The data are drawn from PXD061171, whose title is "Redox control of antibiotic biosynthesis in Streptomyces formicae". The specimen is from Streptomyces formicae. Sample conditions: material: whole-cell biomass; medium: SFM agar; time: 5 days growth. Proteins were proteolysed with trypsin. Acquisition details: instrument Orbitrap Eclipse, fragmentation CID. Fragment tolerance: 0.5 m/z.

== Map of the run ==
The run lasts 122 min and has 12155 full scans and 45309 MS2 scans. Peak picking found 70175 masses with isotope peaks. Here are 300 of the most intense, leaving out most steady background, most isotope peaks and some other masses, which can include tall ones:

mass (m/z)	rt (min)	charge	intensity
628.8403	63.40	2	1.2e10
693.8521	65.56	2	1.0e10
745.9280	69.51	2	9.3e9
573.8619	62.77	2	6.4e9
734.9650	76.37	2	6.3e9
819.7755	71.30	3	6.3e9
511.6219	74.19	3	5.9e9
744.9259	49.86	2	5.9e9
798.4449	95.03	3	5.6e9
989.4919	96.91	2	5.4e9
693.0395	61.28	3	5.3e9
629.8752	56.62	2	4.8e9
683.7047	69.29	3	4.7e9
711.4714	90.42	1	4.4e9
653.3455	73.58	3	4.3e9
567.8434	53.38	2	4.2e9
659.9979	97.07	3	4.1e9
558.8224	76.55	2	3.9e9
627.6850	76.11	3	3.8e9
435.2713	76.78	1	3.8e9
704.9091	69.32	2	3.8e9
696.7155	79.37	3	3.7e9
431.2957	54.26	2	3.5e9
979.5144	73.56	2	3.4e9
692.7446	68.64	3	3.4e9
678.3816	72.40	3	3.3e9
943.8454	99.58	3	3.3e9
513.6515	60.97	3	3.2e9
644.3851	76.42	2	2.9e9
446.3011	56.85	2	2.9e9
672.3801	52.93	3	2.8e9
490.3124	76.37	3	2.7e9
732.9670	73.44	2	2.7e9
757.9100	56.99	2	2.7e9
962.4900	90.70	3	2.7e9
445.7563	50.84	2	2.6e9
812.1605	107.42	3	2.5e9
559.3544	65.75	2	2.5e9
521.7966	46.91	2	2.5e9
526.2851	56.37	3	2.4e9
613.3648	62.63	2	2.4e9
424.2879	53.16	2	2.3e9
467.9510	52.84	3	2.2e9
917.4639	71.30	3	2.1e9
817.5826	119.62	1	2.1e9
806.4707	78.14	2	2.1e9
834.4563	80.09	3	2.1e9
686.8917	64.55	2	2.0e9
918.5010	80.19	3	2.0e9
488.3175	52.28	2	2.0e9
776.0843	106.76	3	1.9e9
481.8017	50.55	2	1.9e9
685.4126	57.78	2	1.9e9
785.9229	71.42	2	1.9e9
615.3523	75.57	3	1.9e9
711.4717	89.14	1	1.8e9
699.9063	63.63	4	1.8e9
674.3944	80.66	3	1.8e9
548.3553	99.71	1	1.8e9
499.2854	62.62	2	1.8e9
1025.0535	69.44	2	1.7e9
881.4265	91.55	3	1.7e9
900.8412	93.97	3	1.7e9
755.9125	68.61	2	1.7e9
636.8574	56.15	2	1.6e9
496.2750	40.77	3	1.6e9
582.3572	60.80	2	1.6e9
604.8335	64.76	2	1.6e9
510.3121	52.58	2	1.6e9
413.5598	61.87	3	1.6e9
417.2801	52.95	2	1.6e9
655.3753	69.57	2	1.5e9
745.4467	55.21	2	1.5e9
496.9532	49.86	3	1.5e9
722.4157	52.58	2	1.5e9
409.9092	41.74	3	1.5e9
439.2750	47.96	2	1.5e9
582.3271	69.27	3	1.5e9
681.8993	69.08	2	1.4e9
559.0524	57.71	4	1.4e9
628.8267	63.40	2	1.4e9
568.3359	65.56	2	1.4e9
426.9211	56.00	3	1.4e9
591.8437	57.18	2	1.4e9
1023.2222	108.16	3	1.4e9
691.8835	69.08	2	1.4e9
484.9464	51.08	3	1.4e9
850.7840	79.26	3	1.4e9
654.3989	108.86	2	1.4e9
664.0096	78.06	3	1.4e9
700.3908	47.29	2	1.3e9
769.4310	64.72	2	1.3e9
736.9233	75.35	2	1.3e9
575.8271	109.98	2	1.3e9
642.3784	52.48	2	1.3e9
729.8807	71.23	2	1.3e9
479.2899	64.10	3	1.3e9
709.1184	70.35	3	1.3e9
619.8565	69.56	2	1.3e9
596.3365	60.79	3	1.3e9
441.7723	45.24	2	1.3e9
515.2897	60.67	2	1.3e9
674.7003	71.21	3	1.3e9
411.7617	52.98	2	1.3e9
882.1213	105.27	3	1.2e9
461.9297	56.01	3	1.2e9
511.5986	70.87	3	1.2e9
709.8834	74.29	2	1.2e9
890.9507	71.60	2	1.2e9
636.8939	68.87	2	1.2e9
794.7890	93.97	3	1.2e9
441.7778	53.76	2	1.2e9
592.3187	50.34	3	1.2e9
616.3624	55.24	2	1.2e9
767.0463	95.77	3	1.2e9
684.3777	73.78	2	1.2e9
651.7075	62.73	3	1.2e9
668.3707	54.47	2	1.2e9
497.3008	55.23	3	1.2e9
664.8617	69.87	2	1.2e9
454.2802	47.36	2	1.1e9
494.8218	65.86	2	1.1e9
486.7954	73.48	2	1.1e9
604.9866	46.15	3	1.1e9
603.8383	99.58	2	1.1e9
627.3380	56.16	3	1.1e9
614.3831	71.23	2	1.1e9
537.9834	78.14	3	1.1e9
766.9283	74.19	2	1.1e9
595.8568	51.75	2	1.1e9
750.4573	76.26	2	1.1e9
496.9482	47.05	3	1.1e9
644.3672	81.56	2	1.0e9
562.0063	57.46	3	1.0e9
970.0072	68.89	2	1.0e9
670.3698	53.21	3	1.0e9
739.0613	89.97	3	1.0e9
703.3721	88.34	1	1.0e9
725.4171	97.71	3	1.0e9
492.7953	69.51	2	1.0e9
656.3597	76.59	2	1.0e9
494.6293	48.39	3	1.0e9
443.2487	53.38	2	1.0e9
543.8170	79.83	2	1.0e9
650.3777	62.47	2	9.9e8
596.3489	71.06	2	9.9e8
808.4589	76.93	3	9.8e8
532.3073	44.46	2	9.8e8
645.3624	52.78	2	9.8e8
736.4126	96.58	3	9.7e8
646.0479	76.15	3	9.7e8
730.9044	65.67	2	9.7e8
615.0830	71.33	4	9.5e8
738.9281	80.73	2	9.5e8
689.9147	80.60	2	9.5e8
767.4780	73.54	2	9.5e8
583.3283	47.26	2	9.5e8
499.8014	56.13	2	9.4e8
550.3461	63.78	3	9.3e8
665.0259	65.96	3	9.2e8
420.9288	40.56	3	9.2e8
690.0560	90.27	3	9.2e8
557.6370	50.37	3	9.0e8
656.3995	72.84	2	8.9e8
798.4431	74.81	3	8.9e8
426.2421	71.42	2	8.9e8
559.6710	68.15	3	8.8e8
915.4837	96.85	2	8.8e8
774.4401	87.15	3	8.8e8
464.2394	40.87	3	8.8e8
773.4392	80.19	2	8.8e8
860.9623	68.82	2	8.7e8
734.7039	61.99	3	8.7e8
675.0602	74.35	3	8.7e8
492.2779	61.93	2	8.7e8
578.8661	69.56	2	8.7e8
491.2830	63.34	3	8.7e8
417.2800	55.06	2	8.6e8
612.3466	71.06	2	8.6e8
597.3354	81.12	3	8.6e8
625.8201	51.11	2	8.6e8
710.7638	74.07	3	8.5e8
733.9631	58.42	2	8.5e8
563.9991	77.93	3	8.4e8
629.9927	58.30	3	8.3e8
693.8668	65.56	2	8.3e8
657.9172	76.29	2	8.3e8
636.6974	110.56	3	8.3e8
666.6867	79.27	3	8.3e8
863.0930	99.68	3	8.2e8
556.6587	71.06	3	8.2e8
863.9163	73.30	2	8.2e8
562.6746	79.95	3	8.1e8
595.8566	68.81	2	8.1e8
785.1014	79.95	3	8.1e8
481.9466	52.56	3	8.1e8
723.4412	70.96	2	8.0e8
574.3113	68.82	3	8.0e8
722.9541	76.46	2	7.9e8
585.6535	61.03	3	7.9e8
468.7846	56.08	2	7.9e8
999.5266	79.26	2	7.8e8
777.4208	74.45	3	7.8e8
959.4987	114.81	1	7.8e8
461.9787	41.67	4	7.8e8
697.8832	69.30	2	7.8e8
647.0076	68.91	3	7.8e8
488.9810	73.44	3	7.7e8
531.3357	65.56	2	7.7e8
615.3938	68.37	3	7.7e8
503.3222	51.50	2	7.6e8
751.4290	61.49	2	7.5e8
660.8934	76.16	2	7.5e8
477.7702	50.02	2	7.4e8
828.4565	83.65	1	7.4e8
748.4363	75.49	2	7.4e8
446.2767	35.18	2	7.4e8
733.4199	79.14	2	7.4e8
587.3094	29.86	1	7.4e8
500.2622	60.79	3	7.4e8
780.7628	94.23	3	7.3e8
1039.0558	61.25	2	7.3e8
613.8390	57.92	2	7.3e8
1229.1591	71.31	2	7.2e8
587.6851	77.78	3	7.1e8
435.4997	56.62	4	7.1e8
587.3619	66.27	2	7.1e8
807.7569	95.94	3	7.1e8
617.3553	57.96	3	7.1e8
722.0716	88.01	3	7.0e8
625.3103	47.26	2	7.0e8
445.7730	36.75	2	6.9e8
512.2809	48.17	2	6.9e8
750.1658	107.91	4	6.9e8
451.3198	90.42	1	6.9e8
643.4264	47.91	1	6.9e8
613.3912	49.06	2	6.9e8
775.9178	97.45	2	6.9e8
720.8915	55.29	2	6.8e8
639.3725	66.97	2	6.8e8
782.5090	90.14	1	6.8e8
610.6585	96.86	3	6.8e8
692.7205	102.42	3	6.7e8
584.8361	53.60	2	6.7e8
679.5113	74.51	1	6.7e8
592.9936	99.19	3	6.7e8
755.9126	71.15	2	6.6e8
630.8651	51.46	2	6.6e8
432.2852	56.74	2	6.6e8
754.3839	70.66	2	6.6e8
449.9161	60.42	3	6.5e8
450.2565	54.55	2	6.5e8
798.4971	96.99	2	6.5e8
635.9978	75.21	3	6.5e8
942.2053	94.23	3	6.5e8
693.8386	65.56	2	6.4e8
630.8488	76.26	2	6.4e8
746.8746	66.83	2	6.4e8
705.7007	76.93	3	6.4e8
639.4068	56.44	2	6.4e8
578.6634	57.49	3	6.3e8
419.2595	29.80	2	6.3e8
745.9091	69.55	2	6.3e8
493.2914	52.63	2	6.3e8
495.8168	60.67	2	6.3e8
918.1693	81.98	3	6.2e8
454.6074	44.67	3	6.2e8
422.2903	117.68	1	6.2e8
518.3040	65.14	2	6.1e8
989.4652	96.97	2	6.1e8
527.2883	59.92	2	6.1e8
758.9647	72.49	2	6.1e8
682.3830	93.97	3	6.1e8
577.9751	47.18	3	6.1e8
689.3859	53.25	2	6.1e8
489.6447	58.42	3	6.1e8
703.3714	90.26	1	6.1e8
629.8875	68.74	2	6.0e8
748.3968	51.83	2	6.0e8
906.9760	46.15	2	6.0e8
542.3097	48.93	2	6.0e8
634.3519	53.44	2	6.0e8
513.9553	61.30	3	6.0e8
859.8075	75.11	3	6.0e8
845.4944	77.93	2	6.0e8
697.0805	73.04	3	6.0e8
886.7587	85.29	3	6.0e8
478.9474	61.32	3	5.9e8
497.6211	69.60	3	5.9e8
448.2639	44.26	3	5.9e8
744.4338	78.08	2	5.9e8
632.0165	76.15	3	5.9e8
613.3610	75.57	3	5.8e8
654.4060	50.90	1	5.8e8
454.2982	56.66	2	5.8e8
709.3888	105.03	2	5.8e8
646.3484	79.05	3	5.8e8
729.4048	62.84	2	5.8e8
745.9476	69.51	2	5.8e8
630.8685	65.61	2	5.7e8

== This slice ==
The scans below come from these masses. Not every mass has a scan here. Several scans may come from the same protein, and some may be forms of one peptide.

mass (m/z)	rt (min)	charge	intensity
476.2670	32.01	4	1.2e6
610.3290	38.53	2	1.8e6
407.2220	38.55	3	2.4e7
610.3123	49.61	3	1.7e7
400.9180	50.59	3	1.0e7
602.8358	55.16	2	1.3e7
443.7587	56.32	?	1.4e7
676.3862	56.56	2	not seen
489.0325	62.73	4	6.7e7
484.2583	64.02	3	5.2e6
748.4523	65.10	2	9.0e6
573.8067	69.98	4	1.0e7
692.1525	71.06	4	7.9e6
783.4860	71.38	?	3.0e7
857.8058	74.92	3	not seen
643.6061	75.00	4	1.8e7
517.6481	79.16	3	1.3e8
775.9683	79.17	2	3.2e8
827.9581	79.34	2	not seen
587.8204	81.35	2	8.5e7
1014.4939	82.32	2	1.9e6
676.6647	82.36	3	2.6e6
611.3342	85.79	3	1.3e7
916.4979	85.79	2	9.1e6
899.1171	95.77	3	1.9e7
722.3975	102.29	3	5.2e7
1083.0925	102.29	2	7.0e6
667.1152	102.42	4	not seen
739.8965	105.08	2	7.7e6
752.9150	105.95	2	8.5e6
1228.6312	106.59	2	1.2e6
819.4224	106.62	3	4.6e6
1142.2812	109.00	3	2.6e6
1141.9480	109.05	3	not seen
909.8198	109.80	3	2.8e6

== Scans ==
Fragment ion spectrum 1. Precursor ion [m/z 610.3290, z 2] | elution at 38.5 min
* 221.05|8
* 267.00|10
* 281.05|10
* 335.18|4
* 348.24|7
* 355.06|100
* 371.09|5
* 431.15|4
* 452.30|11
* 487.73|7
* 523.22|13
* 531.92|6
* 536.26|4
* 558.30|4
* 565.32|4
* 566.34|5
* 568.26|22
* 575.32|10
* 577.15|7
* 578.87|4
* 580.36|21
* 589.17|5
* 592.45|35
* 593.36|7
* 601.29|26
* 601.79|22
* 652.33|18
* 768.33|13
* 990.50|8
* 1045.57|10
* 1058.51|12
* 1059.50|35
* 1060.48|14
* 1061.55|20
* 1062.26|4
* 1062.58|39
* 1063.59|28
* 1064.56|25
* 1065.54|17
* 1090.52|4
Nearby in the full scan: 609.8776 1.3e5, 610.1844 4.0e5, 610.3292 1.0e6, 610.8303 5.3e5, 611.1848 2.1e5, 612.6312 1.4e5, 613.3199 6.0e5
Plausible peptides:
1. (+304.21)-FAEHAGGAR: 99%
Peak labels: y(5) = 431.15 | y(6) +H = 568.26 | y(8) +AE = 768.33 | b(1) +(+304.21)-F = 452.30 | b(2) +A = 523.22 | b(3) +E = 652.33 | b(7)²⁺ = 487.73 | b(8) +A = 1045.57 | p-H2O²⁺ = 601.29

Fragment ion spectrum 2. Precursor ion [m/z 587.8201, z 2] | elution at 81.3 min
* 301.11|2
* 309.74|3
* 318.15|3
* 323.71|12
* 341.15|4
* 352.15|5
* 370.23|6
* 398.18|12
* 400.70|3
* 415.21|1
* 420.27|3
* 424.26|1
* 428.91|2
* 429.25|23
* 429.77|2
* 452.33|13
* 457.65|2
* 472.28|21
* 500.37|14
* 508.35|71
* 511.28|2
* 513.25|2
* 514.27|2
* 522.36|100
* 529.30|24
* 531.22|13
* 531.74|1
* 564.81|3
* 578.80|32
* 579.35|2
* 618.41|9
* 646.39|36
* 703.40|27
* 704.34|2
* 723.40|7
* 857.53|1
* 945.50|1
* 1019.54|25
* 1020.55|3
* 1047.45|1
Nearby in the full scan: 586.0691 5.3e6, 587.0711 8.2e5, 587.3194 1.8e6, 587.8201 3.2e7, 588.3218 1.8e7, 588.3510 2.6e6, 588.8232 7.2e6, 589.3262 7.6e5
Plausible peptides: no peptide assigned

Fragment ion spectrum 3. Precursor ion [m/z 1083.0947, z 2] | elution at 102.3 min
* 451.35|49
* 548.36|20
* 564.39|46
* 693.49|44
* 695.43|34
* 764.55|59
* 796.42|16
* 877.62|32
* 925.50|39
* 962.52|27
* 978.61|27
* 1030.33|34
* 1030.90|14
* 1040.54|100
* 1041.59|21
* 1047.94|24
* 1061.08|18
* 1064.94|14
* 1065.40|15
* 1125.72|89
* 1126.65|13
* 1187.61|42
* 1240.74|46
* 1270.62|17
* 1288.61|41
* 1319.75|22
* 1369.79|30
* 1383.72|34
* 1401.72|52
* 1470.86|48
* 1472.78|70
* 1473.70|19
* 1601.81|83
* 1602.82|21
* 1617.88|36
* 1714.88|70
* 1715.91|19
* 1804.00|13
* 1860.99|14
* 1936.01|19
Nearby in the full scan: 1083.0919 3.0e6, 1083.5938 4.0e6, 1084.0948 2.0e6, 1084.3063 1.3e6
Plausible peptides:
1. (+304.21)-GWFTEDFTLAELK(+304.21): 99%
Peak labels: y(1) +K(+304.21) = 451.35 | y(2) +L = 564.39 | y(3) +E = 693.49 | y(4) +A = 764.55 | y(5) +L = 877.62 | y(6) +T = 978.61 | y(7) +F = 1125.72 | y(8) +D = 1240.74 | y(9) +E = 1369.79 | y(10) +T = 1470.86 | y(11) +F = 1617.88 | y(12) +W = 1804.00 | b(2) +(+304.21)-GW = 548.36 | b(3) +F = 695.43 | b(4) +T = 796.42 | b(5) +E = 925.50 | b(6) +D = 1040.54 | b(7) +F = 1187.61 | b(8) +T = 1288.61 | b(9) +L = 1401.72 | b(10) +A = 1472.78 | b(11) +E = 1601.81 | b(12) +L = 1714.88 | b(8)-H2O = 1270.62 | b(9)-H2O = 1383.72 | b(6) M+1 = 1041.59 | y(7) M+1 = 1126.65 | b(10) M+1 = 1473.70 | b(11) M+1 = 1602.82 | b(12) M+1 = 1715.91

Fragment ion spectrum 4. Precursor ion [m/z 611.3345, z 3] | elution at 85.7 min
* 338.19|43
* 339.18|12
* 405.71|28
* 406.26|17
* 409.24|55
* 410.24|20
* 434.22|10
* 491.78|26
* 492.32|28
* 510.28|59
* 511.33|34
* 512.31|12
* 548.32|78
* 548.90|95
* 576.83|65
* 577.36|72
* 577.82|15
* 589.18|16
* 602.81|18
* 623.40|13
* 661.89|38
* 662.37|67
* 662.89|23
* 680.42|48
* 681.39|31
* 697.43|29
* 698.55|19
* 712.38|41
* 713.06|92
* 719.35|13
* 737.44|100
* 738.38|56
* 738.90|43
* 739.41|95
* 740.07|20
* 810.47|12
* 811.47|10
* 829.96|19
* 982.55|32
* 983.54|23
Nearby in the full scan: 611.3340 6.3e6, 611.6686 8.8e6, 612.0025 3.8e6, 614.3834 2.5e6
Plausible peptides:
1. (+304.21)-ASAYLGDLGGLTAYR: 99%
Peak labels: y(2) +YR = 338.19 | y(3) +A = 409.24 | y(4) +T = 510.28 | y(5) +L = 623.40 | y(6) +G = 680.42 | y(7) +G = 737.44 | b(4) = 697.43 | b(5) +L = 810.47 | b(7) +GD = 982.55 | b(7)²⁺ = 491.78 | b(8)²⁺ +L = 548.32 | b(9)²⁺ +G = 576.83 | b(11)²⁺ +GL = 661.89 | b(12)²⁺ +T = 712.38 | b(13)-H2O²⁺ = 738.90 | y(3) M+1 = 410.24 | y(7) M+1 = 738.38 | b(7) M+1 = 983.54

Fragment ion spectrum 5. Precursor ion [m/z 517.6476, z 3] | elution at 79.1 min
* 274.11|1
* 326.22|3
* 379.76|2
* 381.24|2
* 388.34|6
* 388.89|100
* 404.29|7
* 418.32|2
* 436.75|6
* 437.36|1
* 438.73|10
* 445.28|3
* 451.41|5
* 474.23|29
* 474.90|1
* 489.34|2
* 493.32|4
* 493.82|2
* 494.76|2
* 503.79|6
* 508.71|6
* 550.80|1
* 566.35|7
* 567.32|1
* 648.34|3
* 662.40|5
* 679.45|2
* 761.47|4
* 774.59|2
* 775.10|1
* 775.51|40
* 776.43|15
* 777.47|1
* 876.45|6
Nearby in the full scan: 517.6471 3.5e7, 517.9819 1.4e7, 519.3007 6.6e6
Plausible peptides:
1. (+304.21)-DLEIPLDK(+304.21): 98%
Peak labels: y(1) +K(+304.21) = 451.41 | y(4)²⁺ +PLD = 388.89 | y(5)²⁺ +I = 445.28 | b(3) +(+304.21)-DLE = 662.40 | b(4) +I = 775.51 | b(4)²⁺ = 388.34 | b(6)²⁺ +PL = 493.32

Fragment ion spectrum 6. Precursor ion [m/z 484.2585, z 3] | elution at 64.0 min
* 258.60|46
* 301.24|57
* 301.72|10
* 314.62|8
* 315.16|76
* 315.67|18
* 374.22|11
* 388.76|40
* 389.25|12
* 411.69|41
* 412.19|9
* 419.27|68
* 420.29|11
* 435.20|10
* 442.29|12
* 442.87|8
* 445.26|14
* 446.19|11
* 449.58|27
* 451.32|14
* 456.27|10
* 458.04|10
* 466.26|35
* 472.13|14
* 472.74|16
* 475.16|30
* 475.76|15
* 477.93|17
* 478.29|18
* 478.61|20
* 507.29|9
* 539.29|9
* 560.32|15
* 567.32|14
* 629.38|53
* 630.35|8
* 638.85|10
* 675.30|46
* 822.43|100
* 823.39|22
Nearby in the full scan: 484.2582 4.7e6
Plausible peptides:
1. (+304.21)-NPLFDDAQAR: 99%
Peak labels: y(3) +QAR = 374.22 | y(4) +A = 445.26 | y(5) +D = 560.32 | y(6) +D = 675.30 | y(7) +F = 822.43 | y(7)²⁺ = 411.69 | b(1) +(+304.21)-N = 419.27 | b(3) +PL = 629.38 | b(4)²⁺ +F = 388.76 | b(7)²⁺ +DDA = 539.29 | b(9)²⁺ +QA = 638.85 | p-H2O³⁺ = 478.61 | b(1) M+1 = 420.29 | b(3) M+1 = 630.35 | y(7) M+1 = 823.39

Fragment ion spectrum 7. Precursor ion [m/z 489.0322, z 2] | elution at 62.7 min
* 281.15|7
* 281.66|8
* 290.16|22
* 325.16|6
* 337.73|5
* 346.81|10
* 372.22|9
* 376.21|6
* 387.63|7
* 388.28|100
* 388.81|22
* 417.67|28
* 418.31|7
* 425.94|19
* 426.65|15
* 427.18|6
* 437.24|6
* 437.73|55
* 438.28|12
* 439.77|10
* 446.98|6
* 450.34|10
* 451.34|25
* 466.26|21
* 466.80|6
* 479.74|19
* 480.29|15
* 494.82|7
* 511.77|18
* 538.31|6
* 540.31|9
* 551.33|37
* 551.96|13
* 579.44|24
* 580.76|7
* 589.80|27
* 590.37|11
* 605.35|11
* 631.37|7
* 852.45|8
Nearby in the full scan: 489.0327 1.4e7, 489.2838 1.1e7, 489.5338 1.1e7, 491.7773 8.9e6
Plausible peptides: no reliable match

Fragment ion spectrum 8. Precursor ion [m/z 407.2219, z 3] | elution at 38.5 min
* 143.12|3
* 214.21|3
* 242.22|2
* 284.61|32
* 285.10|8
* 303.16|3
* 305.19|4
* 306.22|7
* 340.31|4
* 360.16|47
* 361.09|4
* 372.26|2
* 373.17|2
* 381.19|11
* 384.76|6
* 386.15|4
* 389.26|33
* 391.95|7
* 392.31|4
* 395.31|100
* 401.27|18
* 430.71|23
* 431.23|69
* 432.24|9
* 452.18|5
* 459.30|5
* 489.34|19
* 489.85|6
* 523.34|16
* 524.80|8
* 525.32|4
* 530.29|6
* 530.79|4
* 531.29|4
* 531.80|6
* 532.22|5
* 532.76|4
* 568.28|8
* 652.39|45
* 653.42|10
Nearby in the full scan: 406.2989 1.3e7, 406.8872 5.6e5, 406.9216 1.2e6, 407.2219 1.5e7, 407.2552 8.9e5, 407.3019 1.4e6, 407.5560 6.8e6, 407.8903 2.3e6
Same neutral mass as scan 1, in a different charge state and at about the same time. The peaks in common include scan 1's b(1), b(2), b(3), y(5) and y(6).
Plausible peptides:
1. (+304.21)-FAEHAGGAR: 99%
Peak labels: y(3) +GAR = 303.16 | y(4) +G = 360.16 | y(5) +A = 431.23 | y(6) +H = 568.28 | y(6)²⁺ = 284.61 | y(8)²⁺ +AE = 384.76 | b(1) +(+304.21)-F = 452.18 | b(2) +A = 523.34 | b(3) +E = 652.39 | b(4)²⁺ +H = 395.31 | b(5)²⁺ +A = 430.71 | b(6)²⁺ +G = 459.30 | p-H2O³⁺ = 401.27 | y(4) M+1 = 361.09 | y(5) M+1 = 432.24 | b(3) M+1 = 653.42

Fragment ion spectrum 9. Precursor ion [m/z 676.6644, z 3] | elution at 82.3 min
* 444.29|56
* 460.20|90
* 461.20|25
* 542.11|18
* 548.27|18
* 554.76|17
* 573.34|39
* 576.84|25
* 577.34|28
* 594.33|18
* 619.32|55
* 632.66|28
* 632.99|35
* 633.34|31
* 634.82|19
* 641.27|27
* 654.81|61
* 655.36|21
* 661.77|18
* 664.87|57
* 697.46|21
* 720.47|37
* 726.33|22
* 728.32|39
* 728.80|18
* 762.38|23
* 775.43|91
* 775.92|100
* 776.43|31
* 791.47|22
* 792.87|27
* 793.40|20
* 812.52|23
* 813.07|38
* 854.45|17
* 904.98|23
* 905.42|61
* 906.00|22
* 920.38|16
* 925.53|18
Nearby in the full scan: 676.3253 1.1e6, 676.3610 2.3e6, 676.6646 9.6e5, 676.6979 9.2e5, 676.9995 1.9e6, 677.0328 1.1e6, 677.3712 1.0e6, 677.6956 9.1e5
Plausible peptides:
1. (+304.21)-SWGEAC(+57.02)LEAFEPATR: 90%
Peak labels: y(4) = 444.29 | y(5) +E = 573.34 | y(6) +F = 720.47 | y(7) +A = 791.47 | y(8) +E = 920.38 | y(11)²⁺ +AC(+57.02)L = 632.99 | y(12)²⁺ +E = 697.46 | y(13)²⁺ +G = 726.33 | b(7)²⁺ = 554.76 | b(8)²⁺ +E = 619.32 | b(9)²⁺ +A = 654.81 | b(10)²⁺ +F = 728.32 | b(11)²⁺ +E = 792.87

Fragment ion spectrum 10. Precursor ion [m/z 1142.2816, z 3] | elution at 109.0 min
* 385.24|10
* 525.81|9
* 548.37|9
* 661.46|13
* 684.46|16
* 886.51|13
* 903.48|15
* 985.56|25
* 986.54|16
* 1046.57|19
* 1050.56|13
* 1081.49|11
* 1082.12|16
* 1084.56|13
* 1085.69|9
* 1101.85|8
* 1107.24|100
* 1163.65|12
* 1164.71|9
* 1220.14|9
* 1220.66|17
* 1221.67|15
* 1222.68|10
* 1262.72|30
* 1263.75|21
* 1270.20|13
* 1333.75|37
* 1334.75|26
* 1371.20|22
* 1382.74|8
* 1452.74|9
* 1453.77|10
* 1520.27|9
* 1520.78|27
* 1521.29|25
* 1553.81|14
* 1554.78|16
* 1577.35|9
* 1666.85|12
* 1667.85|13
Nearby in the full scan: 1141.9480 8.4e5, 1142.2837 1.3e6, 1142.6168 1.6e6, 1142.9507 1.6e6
Plausible peptides:
1. (+304.21)-DGAIGGAGFLVAPDLVITC(+57.02)AHVVSDALDLPR as its M+1 isotope: 99%
Peak labels: y(3) +LPR = 385.24 | y(6) +ALD = 684.46 | y(8) +SD = 886.51 | y(9) +V = 985.56 | y(10) +V = 1084.56 | y(11) +H = 1221.67 | y(13) +C(+57.02)A = 1452.74 | y(14) +T = 1553.81 | y(15) +I = 1666.85 | y(20)²⁺ = 1081.49 | b(3) +(+304.21)-DGA = 548.37 | b(4) +I = 661.46 | b(8) = 903.48 | b(9) +F = 1050.56 | b(9)²⁺ = 525.81 | b(10) +L = 1163.65 | b(11) +V = 1262.72 | b(12) +A = 1333.75 | b(22)²⁺ = 1220.14 | b(25)²⁺ +VSD = 1371.20 | b(28)²⁺ +ALD = 1520.78 | b(27)-H2O²⁺ = 1453.77 | y(10) M+1 = 1085.69 | b(10) M+1 = 1164.71 | y(11) M+1 = 1222.68 | b(11) M+1 = 1263.75 | b(12) M+1 = 1334.75 | y(14) M+1 = 1554.78 | y(15) M+1 = 1667.85

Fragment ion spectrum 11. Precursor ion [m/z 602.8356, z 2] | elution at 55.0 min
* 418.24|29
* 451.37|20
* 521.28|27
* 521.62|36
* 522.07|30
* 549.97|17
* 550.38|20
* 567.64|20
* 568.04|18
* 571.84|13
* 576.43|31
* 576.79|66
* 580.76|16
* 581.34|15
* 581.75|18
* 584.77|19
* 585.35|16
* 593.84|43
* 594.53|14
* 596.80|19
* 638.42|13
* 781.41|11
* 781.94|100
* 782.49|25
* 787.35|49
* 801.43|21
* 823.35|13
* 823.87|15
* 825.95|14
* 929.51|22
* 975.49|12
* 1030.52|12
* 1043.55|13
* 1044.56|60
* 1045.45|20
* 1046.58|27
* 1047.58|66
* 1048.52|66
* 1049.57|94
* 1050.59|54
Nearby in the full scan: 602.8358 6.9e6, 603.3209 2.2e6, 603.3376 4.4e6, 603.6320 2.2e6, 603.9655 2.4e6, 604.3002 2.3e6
Plausible peptides:
1. (+304.21)-LYGYQTR: 85%
Peak labels: y(6) = 787.35 | b(1) +(+304.21)-L = 418.24 | b(2) +Y = 581.34 | b(3) +G = 638.42 | b(4) +Y = 801.43 | b(5) +Q = 929.51 | b(6) +T = 1030.52 | p-H2O²⁺ = 593.84

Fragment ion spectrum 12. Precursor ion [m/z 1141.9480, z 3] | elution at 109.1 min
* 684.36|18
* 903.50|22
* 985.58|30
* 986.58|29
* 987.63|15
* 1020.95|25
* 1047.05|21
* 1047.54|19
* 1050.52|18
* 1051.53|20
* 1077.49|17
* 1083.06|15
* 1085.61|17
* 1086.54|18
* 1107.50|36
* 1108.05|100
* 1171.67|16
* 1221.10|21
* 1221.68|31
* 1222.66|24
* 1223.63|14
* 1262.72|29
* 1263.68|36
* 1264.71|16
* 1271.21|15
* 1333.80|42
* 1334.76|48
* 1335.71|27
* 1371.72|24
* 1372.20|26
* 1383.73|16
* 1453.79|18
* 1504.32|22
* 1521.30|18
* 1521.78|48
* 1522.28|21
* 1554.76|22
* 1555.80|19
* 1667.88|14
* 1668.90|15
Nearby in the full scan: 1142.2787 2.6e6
Plausible peptides:
1. (+304.21)-DGAIGGAGFLVAPDLVITC(+57.02)AHVVSDALDLPR: 60%
Peak labels: y(6) = 684.36 | y(9) +VSD = 985.58 | y(11) +HV = 1221.68 | b(8) = 903.50 | b(9) +F = 1050.52 | b(11) +LV = 1262.72 | b(12) +A = 1333.80 | b(27)-H2O²⁺ = 1453.79 | y(11) M+1 = 1222.66

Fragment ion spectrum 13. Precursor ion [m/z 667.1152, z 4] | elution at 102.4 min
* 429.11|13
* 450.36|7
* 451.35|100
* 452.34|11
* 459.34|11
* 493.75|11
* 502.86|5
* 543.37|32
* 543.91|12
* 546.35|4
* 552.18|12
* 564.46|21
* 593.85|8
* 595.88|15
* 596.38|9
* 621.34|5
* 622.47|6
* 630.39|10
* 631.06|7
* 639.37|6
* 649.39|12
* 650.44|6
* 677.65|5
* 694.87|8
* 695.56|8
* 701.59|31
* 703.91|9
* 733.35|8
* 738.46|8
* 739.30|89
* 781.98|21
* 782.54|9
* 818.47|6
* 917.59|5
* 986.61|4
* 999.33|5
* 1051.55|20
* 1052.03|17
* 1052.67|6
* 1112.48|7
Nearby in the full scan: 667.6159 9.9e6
Plausible peptides: no peptide assigned

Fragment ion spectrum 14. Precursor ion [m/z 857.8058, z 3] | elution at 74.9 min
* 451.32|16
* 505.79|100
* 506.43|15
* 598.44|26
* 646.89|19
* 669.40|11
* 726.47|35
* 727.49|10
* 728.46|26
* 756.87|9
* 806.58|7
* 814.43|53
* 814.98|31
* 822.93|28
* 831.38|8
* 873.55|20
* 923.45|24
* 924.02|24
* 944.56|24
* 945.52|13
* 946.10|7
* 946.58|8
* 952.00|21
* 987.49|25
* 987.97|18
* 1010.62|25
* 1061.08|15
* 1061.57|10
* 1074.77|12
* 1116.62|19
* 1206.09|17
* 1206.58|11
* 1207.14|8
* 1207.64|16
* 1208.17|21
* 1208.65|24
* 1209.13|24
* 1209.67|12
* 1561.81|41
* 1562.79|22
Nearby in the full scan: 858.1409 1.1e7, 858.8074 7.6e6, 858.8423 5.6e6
Plausible peptides:
1. (+304.21)-K(+304.21)GTDPNAYGDAFGAFK(+304.21): 99%
Peak labels: y(1) +K(+304.21) = 451.32 | y(2) +F = 598.44 | y(3) +A = 669.40 | y(4) +G = 726.47 | y(5) +F = 873.55 | y(6) +A = 944.56 | y(8) +GD = 1116.62 | y(12) = 1561.81 | b(4) = 1010.62 | b(4)²⁺ = 505.79 | b(7)²⁺ +PNA = 646.89 | b(8)²⁺ +Y = 728.46 | b(9)²⁺ +G = 756.87 | b(10)²⁺ +D = 814.43 | b(12)²⁺ +AF = 923.45 | b(13)²⁺ +G = 952.00 | b(14)²⁺ +A = 987.49 | b(15)²⁺ +F = 1061.08 | y(4) M+1 = 727.49 | y(6) M+1 = 945.52 | y(12) M+1 = 1562.79

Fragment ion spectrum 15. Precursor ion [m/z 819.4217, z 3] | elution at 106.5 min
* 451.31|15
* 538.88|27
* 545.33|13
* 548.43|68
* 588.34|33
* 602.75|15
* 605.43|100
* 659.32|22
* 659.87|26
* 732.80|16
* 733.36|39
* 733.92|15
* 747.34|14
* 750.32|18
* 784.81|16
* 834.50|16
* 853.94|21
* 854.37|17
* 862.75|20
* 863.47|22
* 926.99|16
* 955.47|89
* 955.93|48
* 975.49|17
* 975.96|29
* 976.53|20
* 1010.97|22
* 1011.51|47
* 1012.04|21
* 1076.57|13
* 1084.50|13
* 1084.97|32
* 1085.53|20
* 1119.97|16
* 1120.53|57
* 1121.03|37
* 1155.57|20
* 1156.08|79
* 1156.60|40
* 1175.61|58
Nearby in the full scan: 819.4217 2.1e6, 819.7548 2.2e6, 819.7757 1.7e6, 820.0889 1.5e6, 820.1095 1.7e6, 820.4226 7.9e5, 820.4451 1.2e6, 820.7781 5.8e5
Plausible peptides:
1. (+304.21)-AGLTVDDIDLFEINEAFAAQ: 60%
Peak labels: y(7) = 750.32 | y(8) +I = 863.47 | b(7) = 976.53 | b(10)²⁺ +IDL = 659.32 | b(11)²⁺ +F = 732.80 | b(13)²⁺ +EI = 853.94 | b(15)²⁺ +NE = 975.96 | b(16)²⁺ +A = 1011.51 | b(17)²⁺ +F = 1084.97 | b(18)²⁺ +A = 1120.53 | b(19)²⁺ +A = 1156.08

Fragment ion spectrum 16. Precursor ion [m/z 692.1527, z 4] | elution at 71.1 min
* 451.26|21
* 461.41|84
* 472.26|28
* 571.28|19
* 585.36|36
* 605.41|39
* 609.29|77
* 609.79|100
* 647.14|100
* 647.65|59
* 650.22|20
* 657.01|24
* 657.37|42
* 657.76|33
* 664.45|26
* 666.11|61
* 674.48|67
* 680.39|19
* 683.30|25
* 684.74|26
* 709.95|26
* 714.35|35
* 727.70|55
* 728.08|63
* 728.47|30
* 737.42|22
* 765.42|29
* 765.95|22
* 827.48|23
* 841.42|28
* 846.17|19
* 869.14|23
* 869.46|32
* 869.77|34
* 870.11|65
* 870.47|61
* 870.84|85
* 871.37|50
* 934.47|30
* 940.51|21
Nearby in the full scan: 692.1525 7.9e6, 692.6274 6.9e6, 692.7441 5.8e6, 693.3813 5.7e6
Plausible peptides:
1. (+304.21)-K(+304.21)K(+304.21)PDEEADLLELPAER: 95%
Peak labels: y(4) = 472.26 | y(5) +L = 585.36 | y(6) +E = 714.35 | y(7) +L = 827.48 | y(8) +L = 940.51 | b(1) +(+304.21)-K(+304.21) = 737.42 | b(11)³⁺ = 728.08

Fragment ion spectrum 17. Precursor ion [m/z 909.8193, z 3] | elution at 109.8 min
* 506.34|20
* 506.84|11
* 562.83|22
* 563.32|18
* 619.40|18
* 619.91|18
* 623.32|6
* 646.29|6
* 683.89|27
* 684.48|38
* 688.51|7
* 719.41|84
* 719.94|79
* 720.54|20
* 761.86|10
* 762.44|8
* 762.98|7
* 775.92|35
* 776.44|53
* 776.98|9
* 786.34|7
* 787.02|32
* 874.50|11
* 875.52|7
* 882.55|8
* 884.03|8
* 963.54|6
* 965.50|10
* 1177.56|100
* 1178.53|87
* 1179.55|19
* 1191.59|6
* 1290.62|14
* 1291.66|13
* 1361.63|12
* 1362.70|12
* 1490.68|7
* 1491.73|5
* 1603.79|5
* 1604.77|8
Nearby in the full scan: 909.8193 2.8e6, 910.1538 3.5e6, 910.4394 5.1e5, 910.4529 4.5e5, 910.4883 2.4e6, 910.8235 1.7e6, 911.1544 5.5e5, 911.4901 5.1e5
Plausible peptides:
1. (+304.21)-AAQIWHLIEALPDGFDTVVGDR: 99%
Peak labels: y(9) = 965.50 | y(11) +PD = 1177.56 | y(12) +L = 1290.62 | y(13) +A = 1361.63 | y(14) +E = 1490.68 | y(15) +I = 1603.79 | b(4) = 688.51 | b(5) +W = 874.50 | b(6)²⁺ +H = 506.34 | b(7)²⁺ +L = 562.83 | b(8)²⁺ +I = 619.40 | b(9)²⁺ +E = 683.89 | b(10)²⁺ +A = 719.41 | b(11)²⁺ +L = 776.44 | b(19)²⁺ = 1191.59 | b(5) M+1 = 875.52 | y(11) M+1 = 1178.53 | y(12) M+1 = 1291.66 | y(13) M+1 = 1362.70 | y(14) M+1 = 1491.73

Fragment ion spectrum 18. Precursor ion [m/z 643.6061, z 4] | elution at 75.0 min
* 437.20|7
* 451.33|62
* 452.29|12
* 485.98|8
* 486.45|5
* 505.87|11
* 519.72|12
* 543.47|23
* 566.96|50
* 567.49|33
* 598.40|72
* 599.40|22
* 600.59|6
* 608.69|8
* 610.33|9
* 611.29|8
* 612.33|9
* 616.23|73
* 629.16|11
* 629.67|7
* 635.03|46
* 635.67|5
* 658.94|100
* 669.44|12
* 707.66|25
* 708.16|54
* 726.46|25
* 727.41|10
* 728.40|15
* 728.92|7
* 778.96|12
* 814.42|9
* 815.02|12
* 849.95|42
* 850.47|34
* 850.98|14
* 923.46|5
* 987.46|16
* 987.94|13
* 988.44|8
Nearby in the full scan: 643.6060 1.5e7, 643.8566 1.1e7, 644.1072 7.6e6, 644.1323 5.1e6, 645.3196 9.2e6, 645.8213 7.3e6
The same neutral mass as scan 14, at another charge and at about the same time. Recurring here: scan 14's b(8)²⁺, b(10)²⁺, b(12)²⁺, b(14)²⁺, y(1), y(2), y(3) and y(4).
Plausible peptides:
1. (+304.21)-K(+304.21)GTDPNAYGDAFGAFK(+304.21): 99%
Peak labels: y(1) +K(+304.21) = 451.33 | y(2) +F = 598.40 | y(3) +A = 669.44 | y(4) +G = 726.46 | y(5)²⁺ +F = 437.20 | b(4)²⁺ = 505.87 | b(8)²⁺ = 728.40 | b(10)²⁺ +GD = 814.42 | b(11)²⁺ +A = 849.95 | b(12)²⁺ +F = 923.46 | b(14)²⁺ +GA = 987.46 | y(1) M+1 = 452.29 | y(2) M+1 = 599.40 | y(4) M+1 = 727.41

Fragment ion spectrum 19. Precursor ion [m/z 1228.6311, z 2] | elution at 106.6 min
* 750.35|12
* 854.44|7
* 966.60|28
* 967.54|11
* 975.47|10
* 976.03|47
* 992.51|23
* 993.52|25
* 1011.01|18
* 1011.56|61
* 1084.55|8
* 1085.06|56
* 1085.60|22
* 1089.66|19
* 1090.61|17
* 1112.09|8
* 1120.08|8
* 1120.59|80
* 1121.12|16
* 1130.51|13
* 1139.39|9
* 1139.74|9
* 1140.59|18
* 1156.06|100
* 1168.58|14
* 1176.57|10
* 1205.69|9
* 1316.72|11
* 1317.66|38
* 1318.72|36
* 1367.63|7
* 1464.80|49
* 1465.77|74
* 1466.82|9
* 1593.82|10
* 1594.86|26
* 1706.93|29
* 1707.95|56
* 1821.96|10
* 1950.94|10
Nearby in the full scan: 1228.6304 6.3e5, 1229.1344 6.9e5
Plausible peptides:
1. (+304.21)-AGLTVDDIDLFEINEAFAAQ: 90%
Peak labels: y(7) = 750.35 | y(9) +EI = 992.51 | y(12) +DLF = 1367.63 | b(8) = 1089.66 | b(10) +DL = 1317.66 | b(11) +F = 1464.80 | b(12) +E = 1593.82 | b(13) +I = 1706.93 | b(18)²⁺ = 1120.08 | y(9)-NH3 = 975.47 | a(9) = 1176.57 | b(10) M+1 = 1318.72

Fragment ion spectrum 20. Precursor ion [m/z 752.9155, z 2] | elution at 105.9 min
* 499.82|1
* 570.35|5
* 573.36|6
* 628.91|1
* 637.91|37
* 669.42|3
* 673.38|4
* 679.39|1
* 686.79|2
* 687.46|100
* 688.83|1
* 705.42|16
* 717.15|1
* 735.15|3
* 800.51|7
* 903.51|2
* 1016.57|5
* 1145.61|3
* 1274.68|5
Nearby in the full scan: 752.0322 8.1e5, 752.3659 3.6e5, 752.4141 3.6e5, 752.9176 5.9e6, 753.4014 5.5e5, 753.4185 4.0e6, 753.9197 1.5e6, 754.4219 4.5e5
Plausible peptides:
1. (+304.21)-WDVPTLEEVL: 99%
Peak labels: y(7) = 800.51 | b(3) +(+304.21)-WDV = 705.42 | b(5) +PT = 903.51 | b(6) +L = 1016.57 | b(7) +E = 1145.61 | b(8) +E = 1274.68 | b(3)-H2O = 687.46

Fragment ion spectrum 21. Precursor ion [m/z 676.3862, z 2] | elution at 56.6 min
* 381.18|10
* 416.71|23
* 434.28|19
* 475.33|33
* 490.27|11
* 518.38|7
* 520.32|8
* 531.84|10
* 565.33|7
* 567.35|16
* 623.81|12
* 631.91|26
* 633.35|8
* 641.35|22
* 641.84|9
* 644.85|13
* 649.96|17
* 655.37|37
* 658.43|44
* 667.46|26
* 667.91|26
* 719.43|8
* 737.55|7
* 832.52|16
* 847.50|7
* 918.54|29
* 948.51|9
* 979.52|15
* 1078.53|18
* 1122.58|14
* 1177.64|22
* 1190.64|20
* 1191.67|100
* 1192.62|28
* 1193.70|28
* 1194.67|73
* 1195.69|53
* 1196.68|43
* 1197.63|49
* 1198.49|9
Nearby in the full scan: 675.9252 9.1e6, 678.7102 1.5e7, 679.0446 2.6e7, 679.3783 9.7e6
Plausible peptides:
1. (+304.21)-EAQQAFVVR: 99%
Peak labels: y(4) = 520.32 | y(6) +QA = 719.43 | y(7) +Q = 847.50 | y(8) +A = 918.54 | b(1) +(+304.21)-E = 434.28 | b(3) +AQ = 633.35 | b(5) +QA = 832.52 | b(6) +F = 979.52 | b(7) +V = 1078.53 | b(8) +V = 1177.64 | p-H2O²⁺ = 667.46

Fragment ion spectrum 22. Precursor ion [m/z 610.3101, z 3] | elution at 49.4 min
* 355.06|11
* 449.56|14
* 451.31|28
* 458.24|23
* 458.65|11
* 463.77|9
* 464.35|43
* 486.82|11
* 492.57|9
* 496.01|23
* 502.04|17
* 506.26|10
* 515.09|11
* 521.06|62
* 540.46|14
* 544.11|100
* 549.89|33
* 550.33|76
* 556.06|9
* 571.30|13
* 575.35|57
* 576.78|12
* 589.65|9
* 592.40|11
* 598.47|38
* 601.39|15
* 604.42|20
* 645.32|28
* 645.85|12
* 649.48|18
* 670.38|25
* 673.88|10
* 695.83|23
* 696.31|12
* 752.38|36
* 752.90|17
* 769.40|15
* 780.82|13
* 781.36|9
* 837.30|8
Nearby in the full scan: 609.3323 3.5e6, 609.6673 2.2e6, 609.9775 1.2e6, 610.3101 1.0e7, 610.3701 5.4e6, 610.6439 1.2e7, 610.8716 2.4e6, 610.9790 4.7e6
Plausible peptides:
1. (+304.21)-GTSGYRPEHTLGSY: 98%
Peak labels: y(5) = 540.46 | b(3) +(+304.21)-GTS = 550.33 | b(6)²⁺ +GYR = 463.77 | b(8)²⁺ +PE = 576.78 | b(9)²⁺ +H = 645.32 | b(10)²⁺ +T = 695.83 | b(11)²⁺ +L = 752.38 | b(12)³⁺ +G = 521.06 | p-H2O³⁺ = 604.42

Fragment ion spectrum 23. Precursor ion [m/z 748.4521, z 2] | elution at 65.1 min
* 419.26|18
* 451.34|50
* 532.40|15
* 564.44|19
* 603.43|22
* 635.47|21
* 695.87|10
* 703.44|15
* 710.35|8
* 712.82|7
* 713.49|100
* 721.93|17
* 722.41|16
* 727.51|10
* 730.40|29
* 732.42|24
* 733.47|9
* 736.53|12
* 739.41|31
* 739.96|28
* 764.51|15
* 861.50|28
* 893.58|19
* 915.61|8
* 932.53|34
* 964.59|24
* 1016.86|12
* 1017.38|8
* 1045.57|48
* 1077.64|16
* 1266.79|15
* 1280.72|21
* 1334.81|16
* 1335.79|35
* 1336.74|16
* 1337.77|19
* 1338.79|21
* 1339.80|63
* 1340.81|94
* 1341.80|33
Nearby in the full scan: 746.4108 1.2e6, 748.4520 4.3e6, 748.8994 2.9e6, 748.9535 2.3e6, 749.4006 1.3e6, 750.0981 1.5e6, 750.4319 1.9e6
Plausible peptides:
1. (+304.21)-NLAEEAIK(+304.21): 99%
Peak labels: y(1) +K(+304.21) = 451.34 | y(2) +I = 564.44 | y(3) +A = 635.47 | y(4) +E = 764.51 | y(5) +E = 893.58 | y(6) +A = 964.59 | y(7) +L = 1077.64 | b(1) +(+304.21)-N = 419.26 | b(2) +L = 532.40 | b(3) +A = 603.43 | b(4) +E = 732.42 | b(5) +E = 861.50 | b(6) +A = 932.53 | b(7) +I = 1045.57 | p-H2O²⁺ = 739.41 | b(4) M+1 = 733.47

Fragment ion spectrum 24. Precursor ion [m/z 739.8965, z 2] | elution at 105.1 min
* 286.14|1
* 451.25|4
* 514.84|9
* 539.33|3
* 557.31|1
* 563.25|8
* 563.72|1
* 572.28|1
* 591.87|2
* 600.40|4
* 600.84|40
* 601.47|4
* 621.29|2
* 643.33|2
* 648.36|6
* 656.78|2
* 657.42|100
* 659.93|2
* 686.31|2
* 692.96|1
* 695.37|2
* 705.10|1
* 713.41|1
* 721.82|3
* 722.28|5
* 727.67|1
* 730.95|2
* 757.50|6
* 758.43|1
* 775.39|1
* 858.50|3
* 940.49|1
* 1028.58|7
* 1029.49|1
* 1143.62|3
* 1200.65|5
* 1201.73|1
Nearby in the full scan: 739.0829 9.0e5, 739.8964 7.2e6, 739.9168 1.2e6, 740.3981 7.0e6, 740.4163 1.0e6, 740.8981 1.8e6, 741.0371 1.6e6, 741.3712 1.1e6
Plausible peptides:
1. (+304.21)-AYFATGIDGLF: 90%
Peak labels: y(4) = 451.25 | y(7) +TGI = 722.28 | b(2) +(+304.21)-AY = 539.33 | b(3) +F = 686.31 | b(4) +A = 757.50 | b(5) +T = 858.50 | b(7) +GI = 1028.58 | b(7)²⁺ = 514.84 | b(8) +D = 1143.62 | b(9) +G = 1200.65 | y(8)-H2O = 775.39 | p-H2O²⁺ = 730.95 | b(4) M+1 = 758.43 | b(7) M+1 = 1029.49 | b(9) M+1 = 1201.73

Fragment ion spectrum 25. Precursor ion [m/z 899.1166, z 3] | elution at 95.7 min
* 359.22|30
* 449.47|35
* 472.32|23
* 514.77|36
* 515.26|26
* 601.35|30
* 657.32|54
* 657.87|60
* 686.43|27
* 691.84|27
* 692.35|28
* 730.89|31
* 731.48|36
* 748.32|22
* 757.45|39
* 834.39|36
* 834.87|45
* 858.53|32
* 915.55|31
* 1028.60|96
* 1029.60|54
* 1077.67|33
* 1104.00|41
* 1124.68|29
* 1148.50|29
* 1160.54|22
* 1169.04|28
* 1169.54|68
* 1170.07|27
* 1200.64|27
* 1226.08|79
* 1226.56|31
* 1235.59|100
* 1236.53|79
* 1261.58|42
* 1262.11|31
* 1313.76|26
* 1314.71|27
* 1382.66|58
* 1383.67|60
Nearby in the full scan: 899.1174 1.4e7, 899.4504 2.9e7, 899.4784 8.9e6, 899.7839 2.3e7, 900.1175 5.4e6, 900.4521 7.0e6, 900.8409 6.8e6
Compared with scan 24, the neutral mass is about 1216.55 Da heavier. Shared peaks include that scan's b(3), b(4), b(5), b(7) and b(9).
Plausible peptides:
1. (+304.21)-AYFATGIDGLFSDNC(+57.02)DTALLAR: 99%
Peak labels: y(3) +LAR = 359.22 | y(4) +L = 472.32 | y(10) = 1148.50 | y(11) +S = 1235.59 | y(12) +F = 1382.66 | y(12)²⁺ = 691.84 | y(13)²⁺ +L = 748.32 | y(15)²⁺ +DG = 834.87 | y(21)²⁺ = 1160.54 | b(3) +(+304.21)-AYF = 686.43 | b(4) +A = 757.45 | b(5) +T = 858.53 | b(6) +G = 915.55 | b(7) +I = 1028.60 | b(9) +DG = 1200.64 | b(10) +L = 1313.76 | b(11)²⁺ +F = 730.89 | b(19)²⁺ = 1169.54 | b(20)²⁺ +L = 1226.08 | b(21)²⁺ +A = 1261.58 | b(7) M+1 = 1029.60 | y(11) M+1 = 1236.53 | b(10) M+1 = 1314.71 | y(12) M+1 = 1383.67

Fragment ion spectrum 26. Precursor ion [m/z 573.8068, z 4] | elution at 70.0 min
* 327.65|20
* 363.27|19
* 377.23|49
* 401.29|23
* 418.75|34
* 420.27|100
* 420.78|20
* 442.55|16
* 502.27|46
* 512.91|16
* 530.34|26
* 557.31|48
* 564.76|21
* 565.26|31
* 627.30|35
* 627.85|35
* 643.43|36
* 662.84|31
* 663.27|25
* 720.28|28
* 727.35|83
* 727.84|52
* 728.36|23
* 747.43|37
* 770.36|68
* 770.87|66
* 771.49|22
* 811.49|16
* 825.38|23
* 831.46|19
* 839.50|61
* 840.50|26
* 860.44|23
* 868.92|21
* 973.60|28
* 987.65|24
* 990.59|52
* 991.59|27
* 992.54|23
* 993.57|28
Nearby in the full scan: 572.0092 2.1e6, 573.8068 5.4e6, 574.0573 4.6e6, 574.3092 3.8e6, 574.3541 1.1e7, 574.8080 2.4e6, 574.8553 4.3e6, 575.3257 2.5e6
Plausible peptides:
1. (+304.21)-HDPVTGLNDAEPVLAFHR: 99%
Peak labels: y(4) = 530.34 | y(5) +L = 643.43 | y(7) +PV = 839.50 | y(7)²⁺ = 420.27 | y(13)²⁺ = 720.28 | y(14)²⁺ +T = 770.36 | y(16)²⁺ +PV = 868.92 | b(2) +(+304.21)-HD = 557.31 | b(3)²⁺ +P = 327.65 | b(4)²⁺ +V = 377.23 | b(7)²⁺ +TGL = 512.91 | b(9)²⁺ +ND = 627.30 | b(10)²⁺ +A = 662.84 | b(11)²⁺ +E = 727.35 | b(13)²⁺ +PV = 825.38 | y(7) M+1 = 840.50

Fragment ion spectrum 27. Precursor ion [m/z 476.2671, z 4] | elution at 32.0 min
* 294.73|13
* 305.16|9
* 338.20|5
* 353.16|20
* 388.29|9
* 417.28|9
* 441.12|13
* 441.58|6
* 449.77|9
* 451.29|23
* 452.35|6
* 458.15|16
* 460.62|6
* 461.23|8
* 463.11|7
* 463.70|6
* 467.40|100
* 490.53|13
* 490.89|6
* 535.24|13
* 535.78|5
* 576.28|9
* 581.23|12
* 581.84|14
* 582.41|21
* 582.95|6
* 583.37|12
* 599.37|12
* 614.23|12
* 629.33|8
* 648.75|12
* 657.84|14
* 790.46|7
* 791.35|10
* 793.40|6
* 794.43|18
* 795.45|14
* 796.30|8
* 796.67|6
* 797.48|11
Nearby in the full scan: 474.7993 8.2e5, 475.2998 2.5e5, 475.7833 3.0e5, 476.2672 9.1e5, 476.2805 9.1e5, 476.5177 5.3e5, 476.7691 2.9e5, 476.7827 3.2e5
Plausible peptides:
1. (+304.21)-REDLNHTGSHK(+304.21): 99%
Peak labels: y(1) +K(+304.21) = 451.29 | y(2)²⁺ +H = 294.73 | y(3)²⁺ +S = 338.20 | y(5)²⁺ +TG = 417.28 | y(8)²⁺ +LNH = 599.37 | b(1) +(+304.21)-R = 461.23 | b(3)²⁺ +ED = 353.16 | b(6)²⁺ +LNH = 535.24 | b(8)²⁺ +TG = 614.23 | b(9)²⁺ +S = 657.84 | a(4) = 790.46 | y(1) M+1 = 452.35

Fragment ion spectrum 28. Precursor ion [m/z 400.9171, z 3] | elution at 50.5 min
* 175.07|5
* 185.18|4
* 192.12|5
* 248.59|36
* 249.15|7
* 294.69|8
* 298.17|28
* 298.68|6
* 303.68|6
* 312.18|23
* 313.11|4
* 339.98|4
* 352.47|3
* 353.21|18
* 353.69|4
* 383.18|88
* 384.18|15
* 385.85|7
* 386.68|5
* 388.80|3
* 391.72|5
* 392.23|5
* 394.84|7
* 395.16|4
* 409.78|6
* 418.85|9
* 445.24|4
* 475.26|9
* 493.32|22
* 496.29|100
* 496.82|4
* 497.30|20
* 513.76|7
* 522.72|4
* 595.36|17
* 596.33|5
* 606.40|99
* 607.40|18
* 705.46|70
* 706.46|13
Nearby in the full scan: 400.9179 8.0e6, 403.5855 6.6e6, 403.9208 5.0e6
Plausible peptides:
1. (+304.21)-TSLVIAHR: 80%
2. (+304.21)-TSIVIAHR: 15%
Peak labels (best match): y(1) +R = 175.07 | y(2) +H = 312.18 | y(3) +A = 383.18 | y(3)²⁺ = 192.12 | y(4) +I = 496.29 | y(4)²⁺ = 248.59 | y(5) +V = 595.36 | y(5)²⁺ = 298.17 | b(2) +(+304.21)-TS = 493.32 | b(3) +L = 606.40 | b(4) +V = 705.46 | b(4)²⁺ = 353.21 | b(5)²⁺ +I = 409.78 | b(6)²⁺ +A = 445.24 | b(7)²⁺ +H = 513.76 | b(2)-H2O = 475.26 | y(3) M+1 = 384.18 | y(5) M+1 = 596.33 | b(3) M+1 = 607.40 | b(4) M+1 = 706.46

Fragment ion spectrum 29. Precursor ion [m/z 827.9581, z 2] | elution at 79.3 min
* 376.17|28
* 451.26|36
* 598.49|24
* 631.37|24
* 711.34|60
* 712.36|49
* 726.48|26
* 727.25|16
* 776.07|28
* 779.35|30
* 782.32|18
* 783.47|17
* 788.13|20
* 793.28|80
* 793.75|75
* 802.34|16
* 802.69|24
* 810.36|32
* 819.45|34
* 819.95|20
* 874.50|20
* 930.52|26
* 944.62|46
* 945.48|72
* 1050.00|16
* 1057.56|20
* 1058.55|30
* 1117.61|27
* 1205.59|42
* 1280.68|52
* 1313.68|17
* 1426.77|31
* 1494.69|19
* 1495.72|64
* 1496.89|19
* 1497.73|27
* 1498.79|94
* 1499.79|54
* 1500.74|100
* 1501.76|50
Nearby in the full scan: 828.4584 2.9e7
Compared with scan 18, the neutral mass is about 916.49 Da lighter. Shared peaks include scan 18's y(1), y(2) and y(4).
Plausible peptides:
1. (+304.21)-AYGDAFGAFK(+304.21): 99%
Peak labels: y(1) +K(+304.21) = 451.26 | y(2) +F = 598.49 | y(4) +GA = 726.48 | y(6) +AF = 944.62 | b(1) +(+304.21)-A = 376.17 | b(4) +YGD = 711.34 | b(5) +A = 782.32 | b(8) +FGA = 1057.56 | y(9)-H2O²⁺ = 631.37

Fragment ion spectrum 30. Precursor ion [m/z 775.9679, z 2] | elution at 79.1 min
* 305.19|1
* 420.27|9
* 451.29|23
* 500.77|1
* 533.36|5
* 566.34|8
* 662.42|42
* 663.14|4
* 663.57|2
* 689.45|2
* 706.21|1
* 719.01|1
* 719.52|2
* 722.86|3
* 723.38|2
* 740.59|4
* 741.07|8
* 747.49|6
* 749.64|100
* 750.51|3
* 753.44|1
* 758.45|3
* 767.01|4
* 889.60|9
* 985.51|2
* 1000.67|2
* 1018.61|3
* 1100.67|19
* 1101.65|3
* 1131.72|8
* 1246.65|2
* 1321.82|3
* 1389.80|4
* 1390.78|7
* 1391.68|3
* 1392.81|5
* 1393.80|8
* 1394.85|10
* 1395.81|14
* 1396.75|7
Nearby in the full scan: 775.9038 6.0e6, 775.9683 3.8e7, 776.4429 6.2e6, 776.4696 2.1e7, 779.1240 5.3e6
Plausible peptides:
1. (+304.21)-DLEIPLDK(+304.21): 99%
Peak labels: y(1) +K(+304.21) = 451.29 | y(2) +D = 566.34 | y(5) +IPL = 889.60 | y(6) +E = 1018.61 | y(7) +L = 1131.72 | b(1) +(+304.21)-D = 420.27 | b(2) +L = 533.36 | b(3) +E = 662.42 | b(6) +IPL = 985.51 | b(7) +D = 1100.67 | y(6)-H2O = 1000.67 | a(4) = 747.49 | p-H2O²⁺ = 767.01 | b(7) M+1 = 1101.65

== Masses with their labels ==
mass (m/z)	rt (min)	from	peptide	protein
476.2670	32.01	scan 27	(+304.21)-REDLNHTGSHK(+304.21)	trpB
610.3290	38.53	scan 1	(+304.21)-FAEHAGGAR	trpB
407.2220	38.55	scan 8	(+304.21)-FAEHAGGAR	trpB
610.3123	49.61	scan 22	(+304.21)-GTSGYRPEHTLGSY	glycerophosphodiester phosphodiesterase (A0A291Q3N0)
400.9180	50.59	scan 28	(+304.21)-TSLVIAHR (I or L uncertain)	Lipid A export ATP-binding/permease protein MsbA (A0A291QLW9)
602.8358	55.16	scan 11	(+304.21)-LYGYQTR	Transcriptional regulator, TetR family (A0A291QB52)
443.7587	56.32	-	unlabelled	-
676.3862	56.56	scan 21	(+304.21)-EAQQAFVVR	Novel STAND NTPase 1 domain-containing protein (A0A291QIR0)
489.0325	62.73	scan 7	unlabelled	-
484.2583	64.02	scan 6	(+304.21)-NPLFDDAQAR	3-ketoacyl-CoA thiolase, Acetyl-CoA acetyltransferase (A0A291Q9Z2)
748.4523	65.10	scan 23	(+304.21)-NLAEEAIK(+304.21)	3-ketoacyl-CoA thiolase, Acetyl-CoA acetyltransferase (A0A291Q9Z2)
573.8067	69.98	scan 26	(+304.21)-HDPVTGLNDAEPVLAFHR	Transcriptional regulator, TetR family (A0A291QB52)
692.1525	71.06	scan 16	(+304.21)-K(+304.21)K(+304.21)PDEEADLLELPAER	DNA or RNA helicases of superfamily II (A0A291Q9C7)
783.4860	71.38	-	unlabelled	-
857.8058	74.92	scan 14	(+304.21)-K(+304.21)GTDPNAYGDAFGAFK(+304.21)	glycerophosphodiester phosphodiesterase (A0A291Q3N0)
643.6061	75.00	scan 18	(+304.21)-K(+304.21)GTDPNAYGDAFGAFK(+304.21)	glycerophosphodiester phosphodiesterase (A0A291Q3N0)
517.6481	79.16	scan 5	(+304.21)-DLEIPLDK(+304.21)	3-ketoacyl-CoA thiolase, Acetyl-CoA acetyltransferase (A0A291Q9Z2)
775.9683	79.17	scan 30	(+304.21)-DLEIPLDK(+304.21)	3-ketoacyl-CoA thiolase, Acetyl-CoA acetyltransferase (A0A291Q9Z2)
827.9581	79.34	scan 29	(+304.21)-AYGDAFGAFK(+304.21)	glycerophosphodiester phosphodiesterase (A0A291Q3N0)
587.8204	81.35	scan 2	unlabelled	-
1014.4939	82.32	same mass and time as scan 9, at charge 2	(+304.21)-SWGEAC(+57.02)LEAFEPATR	DNA or RNA helicases of superfamily II (A0A291Q9C7)
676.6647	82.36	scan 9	(+304.21)-SWGEAC(+57.02)LEAFEPATR	DNA or RNA helicases of superfamily II (A0A291Q9C7)
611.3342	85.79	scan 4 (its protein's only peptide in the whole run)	(+304.21)-ASAYLGDLGGLTAYR	AB hydrolase-1 domain-containing protein (A0A291QMK2) (rests on one peptide)
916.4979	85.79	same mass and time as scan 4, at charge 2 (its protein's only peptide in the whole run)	(+304.21)-ASAYLGDLGGLTAYR	AB hydrolase-1 domain-containing protein (A0A291QMK2) (rests on one peptide)
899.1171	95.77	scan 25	(+304.21)-AYFATGIDGLFSDNC(+57.02)DTALLAR	glycerophosphodiester phosphodiesterase (A0A291Q3N0)
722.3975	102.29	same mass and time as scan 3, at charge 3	(+304.21)-GWFTEDFTLAELK(+304.21)	glycerophosphodiester phosphodiesterase (A0A291Q3N0)
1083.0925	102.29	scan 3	(+304.21)-GWFTEDFTLAELK(+304.21)	glycerophosphodiester phosphodiesterase (A0A291Q3N0)
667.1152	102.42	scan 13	unlabelled	-
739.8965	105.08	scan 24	(+304.21)-AYFATGIDGLF	glycerophosphodiester phosphodiesterase (A0A291Q3N0)
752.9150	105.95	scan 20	(+304.21)-WDVPTLEEVL	glycerophosphodiester phosphodiesterase (A0A291Q3N0)
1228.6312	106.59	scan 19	(+304.21)-AGLTVDDIDLFEINEAFAAQ	3-ketoacyl-CoA thiolase, Acetyl-CoA acetyltransferase (A0A291Q9Z2)
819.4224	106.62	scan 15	(+304.21)-AGLTVDDIDLFEINEAFAAQ (uncertain)	3-ketoacyl-CoA thiolase, Acetyl-CoA acetyltransferase (A0A291Q9Z2), if the peptide is right
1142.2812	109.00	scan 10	(+304.21)-DGAIGGAGFLVAPDLVITC(+57.02)AHVVSDALDLPR as its M+1 isotope	Novel STAND NTPase 1 domain-containing protein (A0A291QIR0)
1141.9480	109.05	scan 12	(+304.21)-DGAIGGAGFLVAPDLVITC(+57.02)AHVVSDALDLPR (uncertain)	Novel STAND NTPase 1 domain-containing protein (A0A291QIR0), if the peptide is right
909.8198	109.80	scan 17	(+304.21)-AAQIWHLIEALPDGFDTVVGDR	Lipid A export ATP-binding/permease protein MsbA (A0A291QLW9)

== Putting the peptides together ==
- Scans 1, 8 and 27: 2 peptides of Tryptophan synthase beta chain (trpB, A0ABY3WQZ0). These scans cover residues 77-85 and 90-100 of its 430 residues.
- Scans 3, 14, 18, 20, 22, 24, 25 and 29: 7 peptides of glycerophosphodiester phosphodiesterase (KY5_1352c, A0A291Q3N0). These scans cover residues 68-81, 140-152, 174-183 and 350-387 of its 393 residues.
- Scans 5, 6, 19, 23 and 30: 4 peptides of 3-ketoacyl-CoA thiolase, Acetyl-CoA acetyltransferase (KY5_3277, A0A291Q9Z2). These scans cover residues 135-144, 199-206, 315-334 and 341-348 of its 405 residues. Scan 15 may belong here too.
- Scans 9 and 16: 2 peptides of DNA or RNA helicases of superfamily II (KY5_3079c, A0A291Q9C7). These scans cover residues 157-171 and 514-529 of its 599 residues.
- Scans 10 and 21: 2 peptides of Novel STAND NTPase 1 domain-containing protein (KY5_6430, A0A291QIR0). These scans cover residues 28-58 and 203-211 of its 1427 residues. Scan 12 may belong here too.
- Scans 11 and 26: 2 peptides of Transcriptional regulator, TetR family (KY5_3770, A0A291QB52). These scans cover residues 101-118 and 130-136 of its 210 residues.
- Scans 17 and 28: 2 peptides of Lipid A export ATP-binding/permease protein MsbA (KY5_7445, A0A291QLW9). These scans cover residues 501-522 and 576-583 of its 705 residues.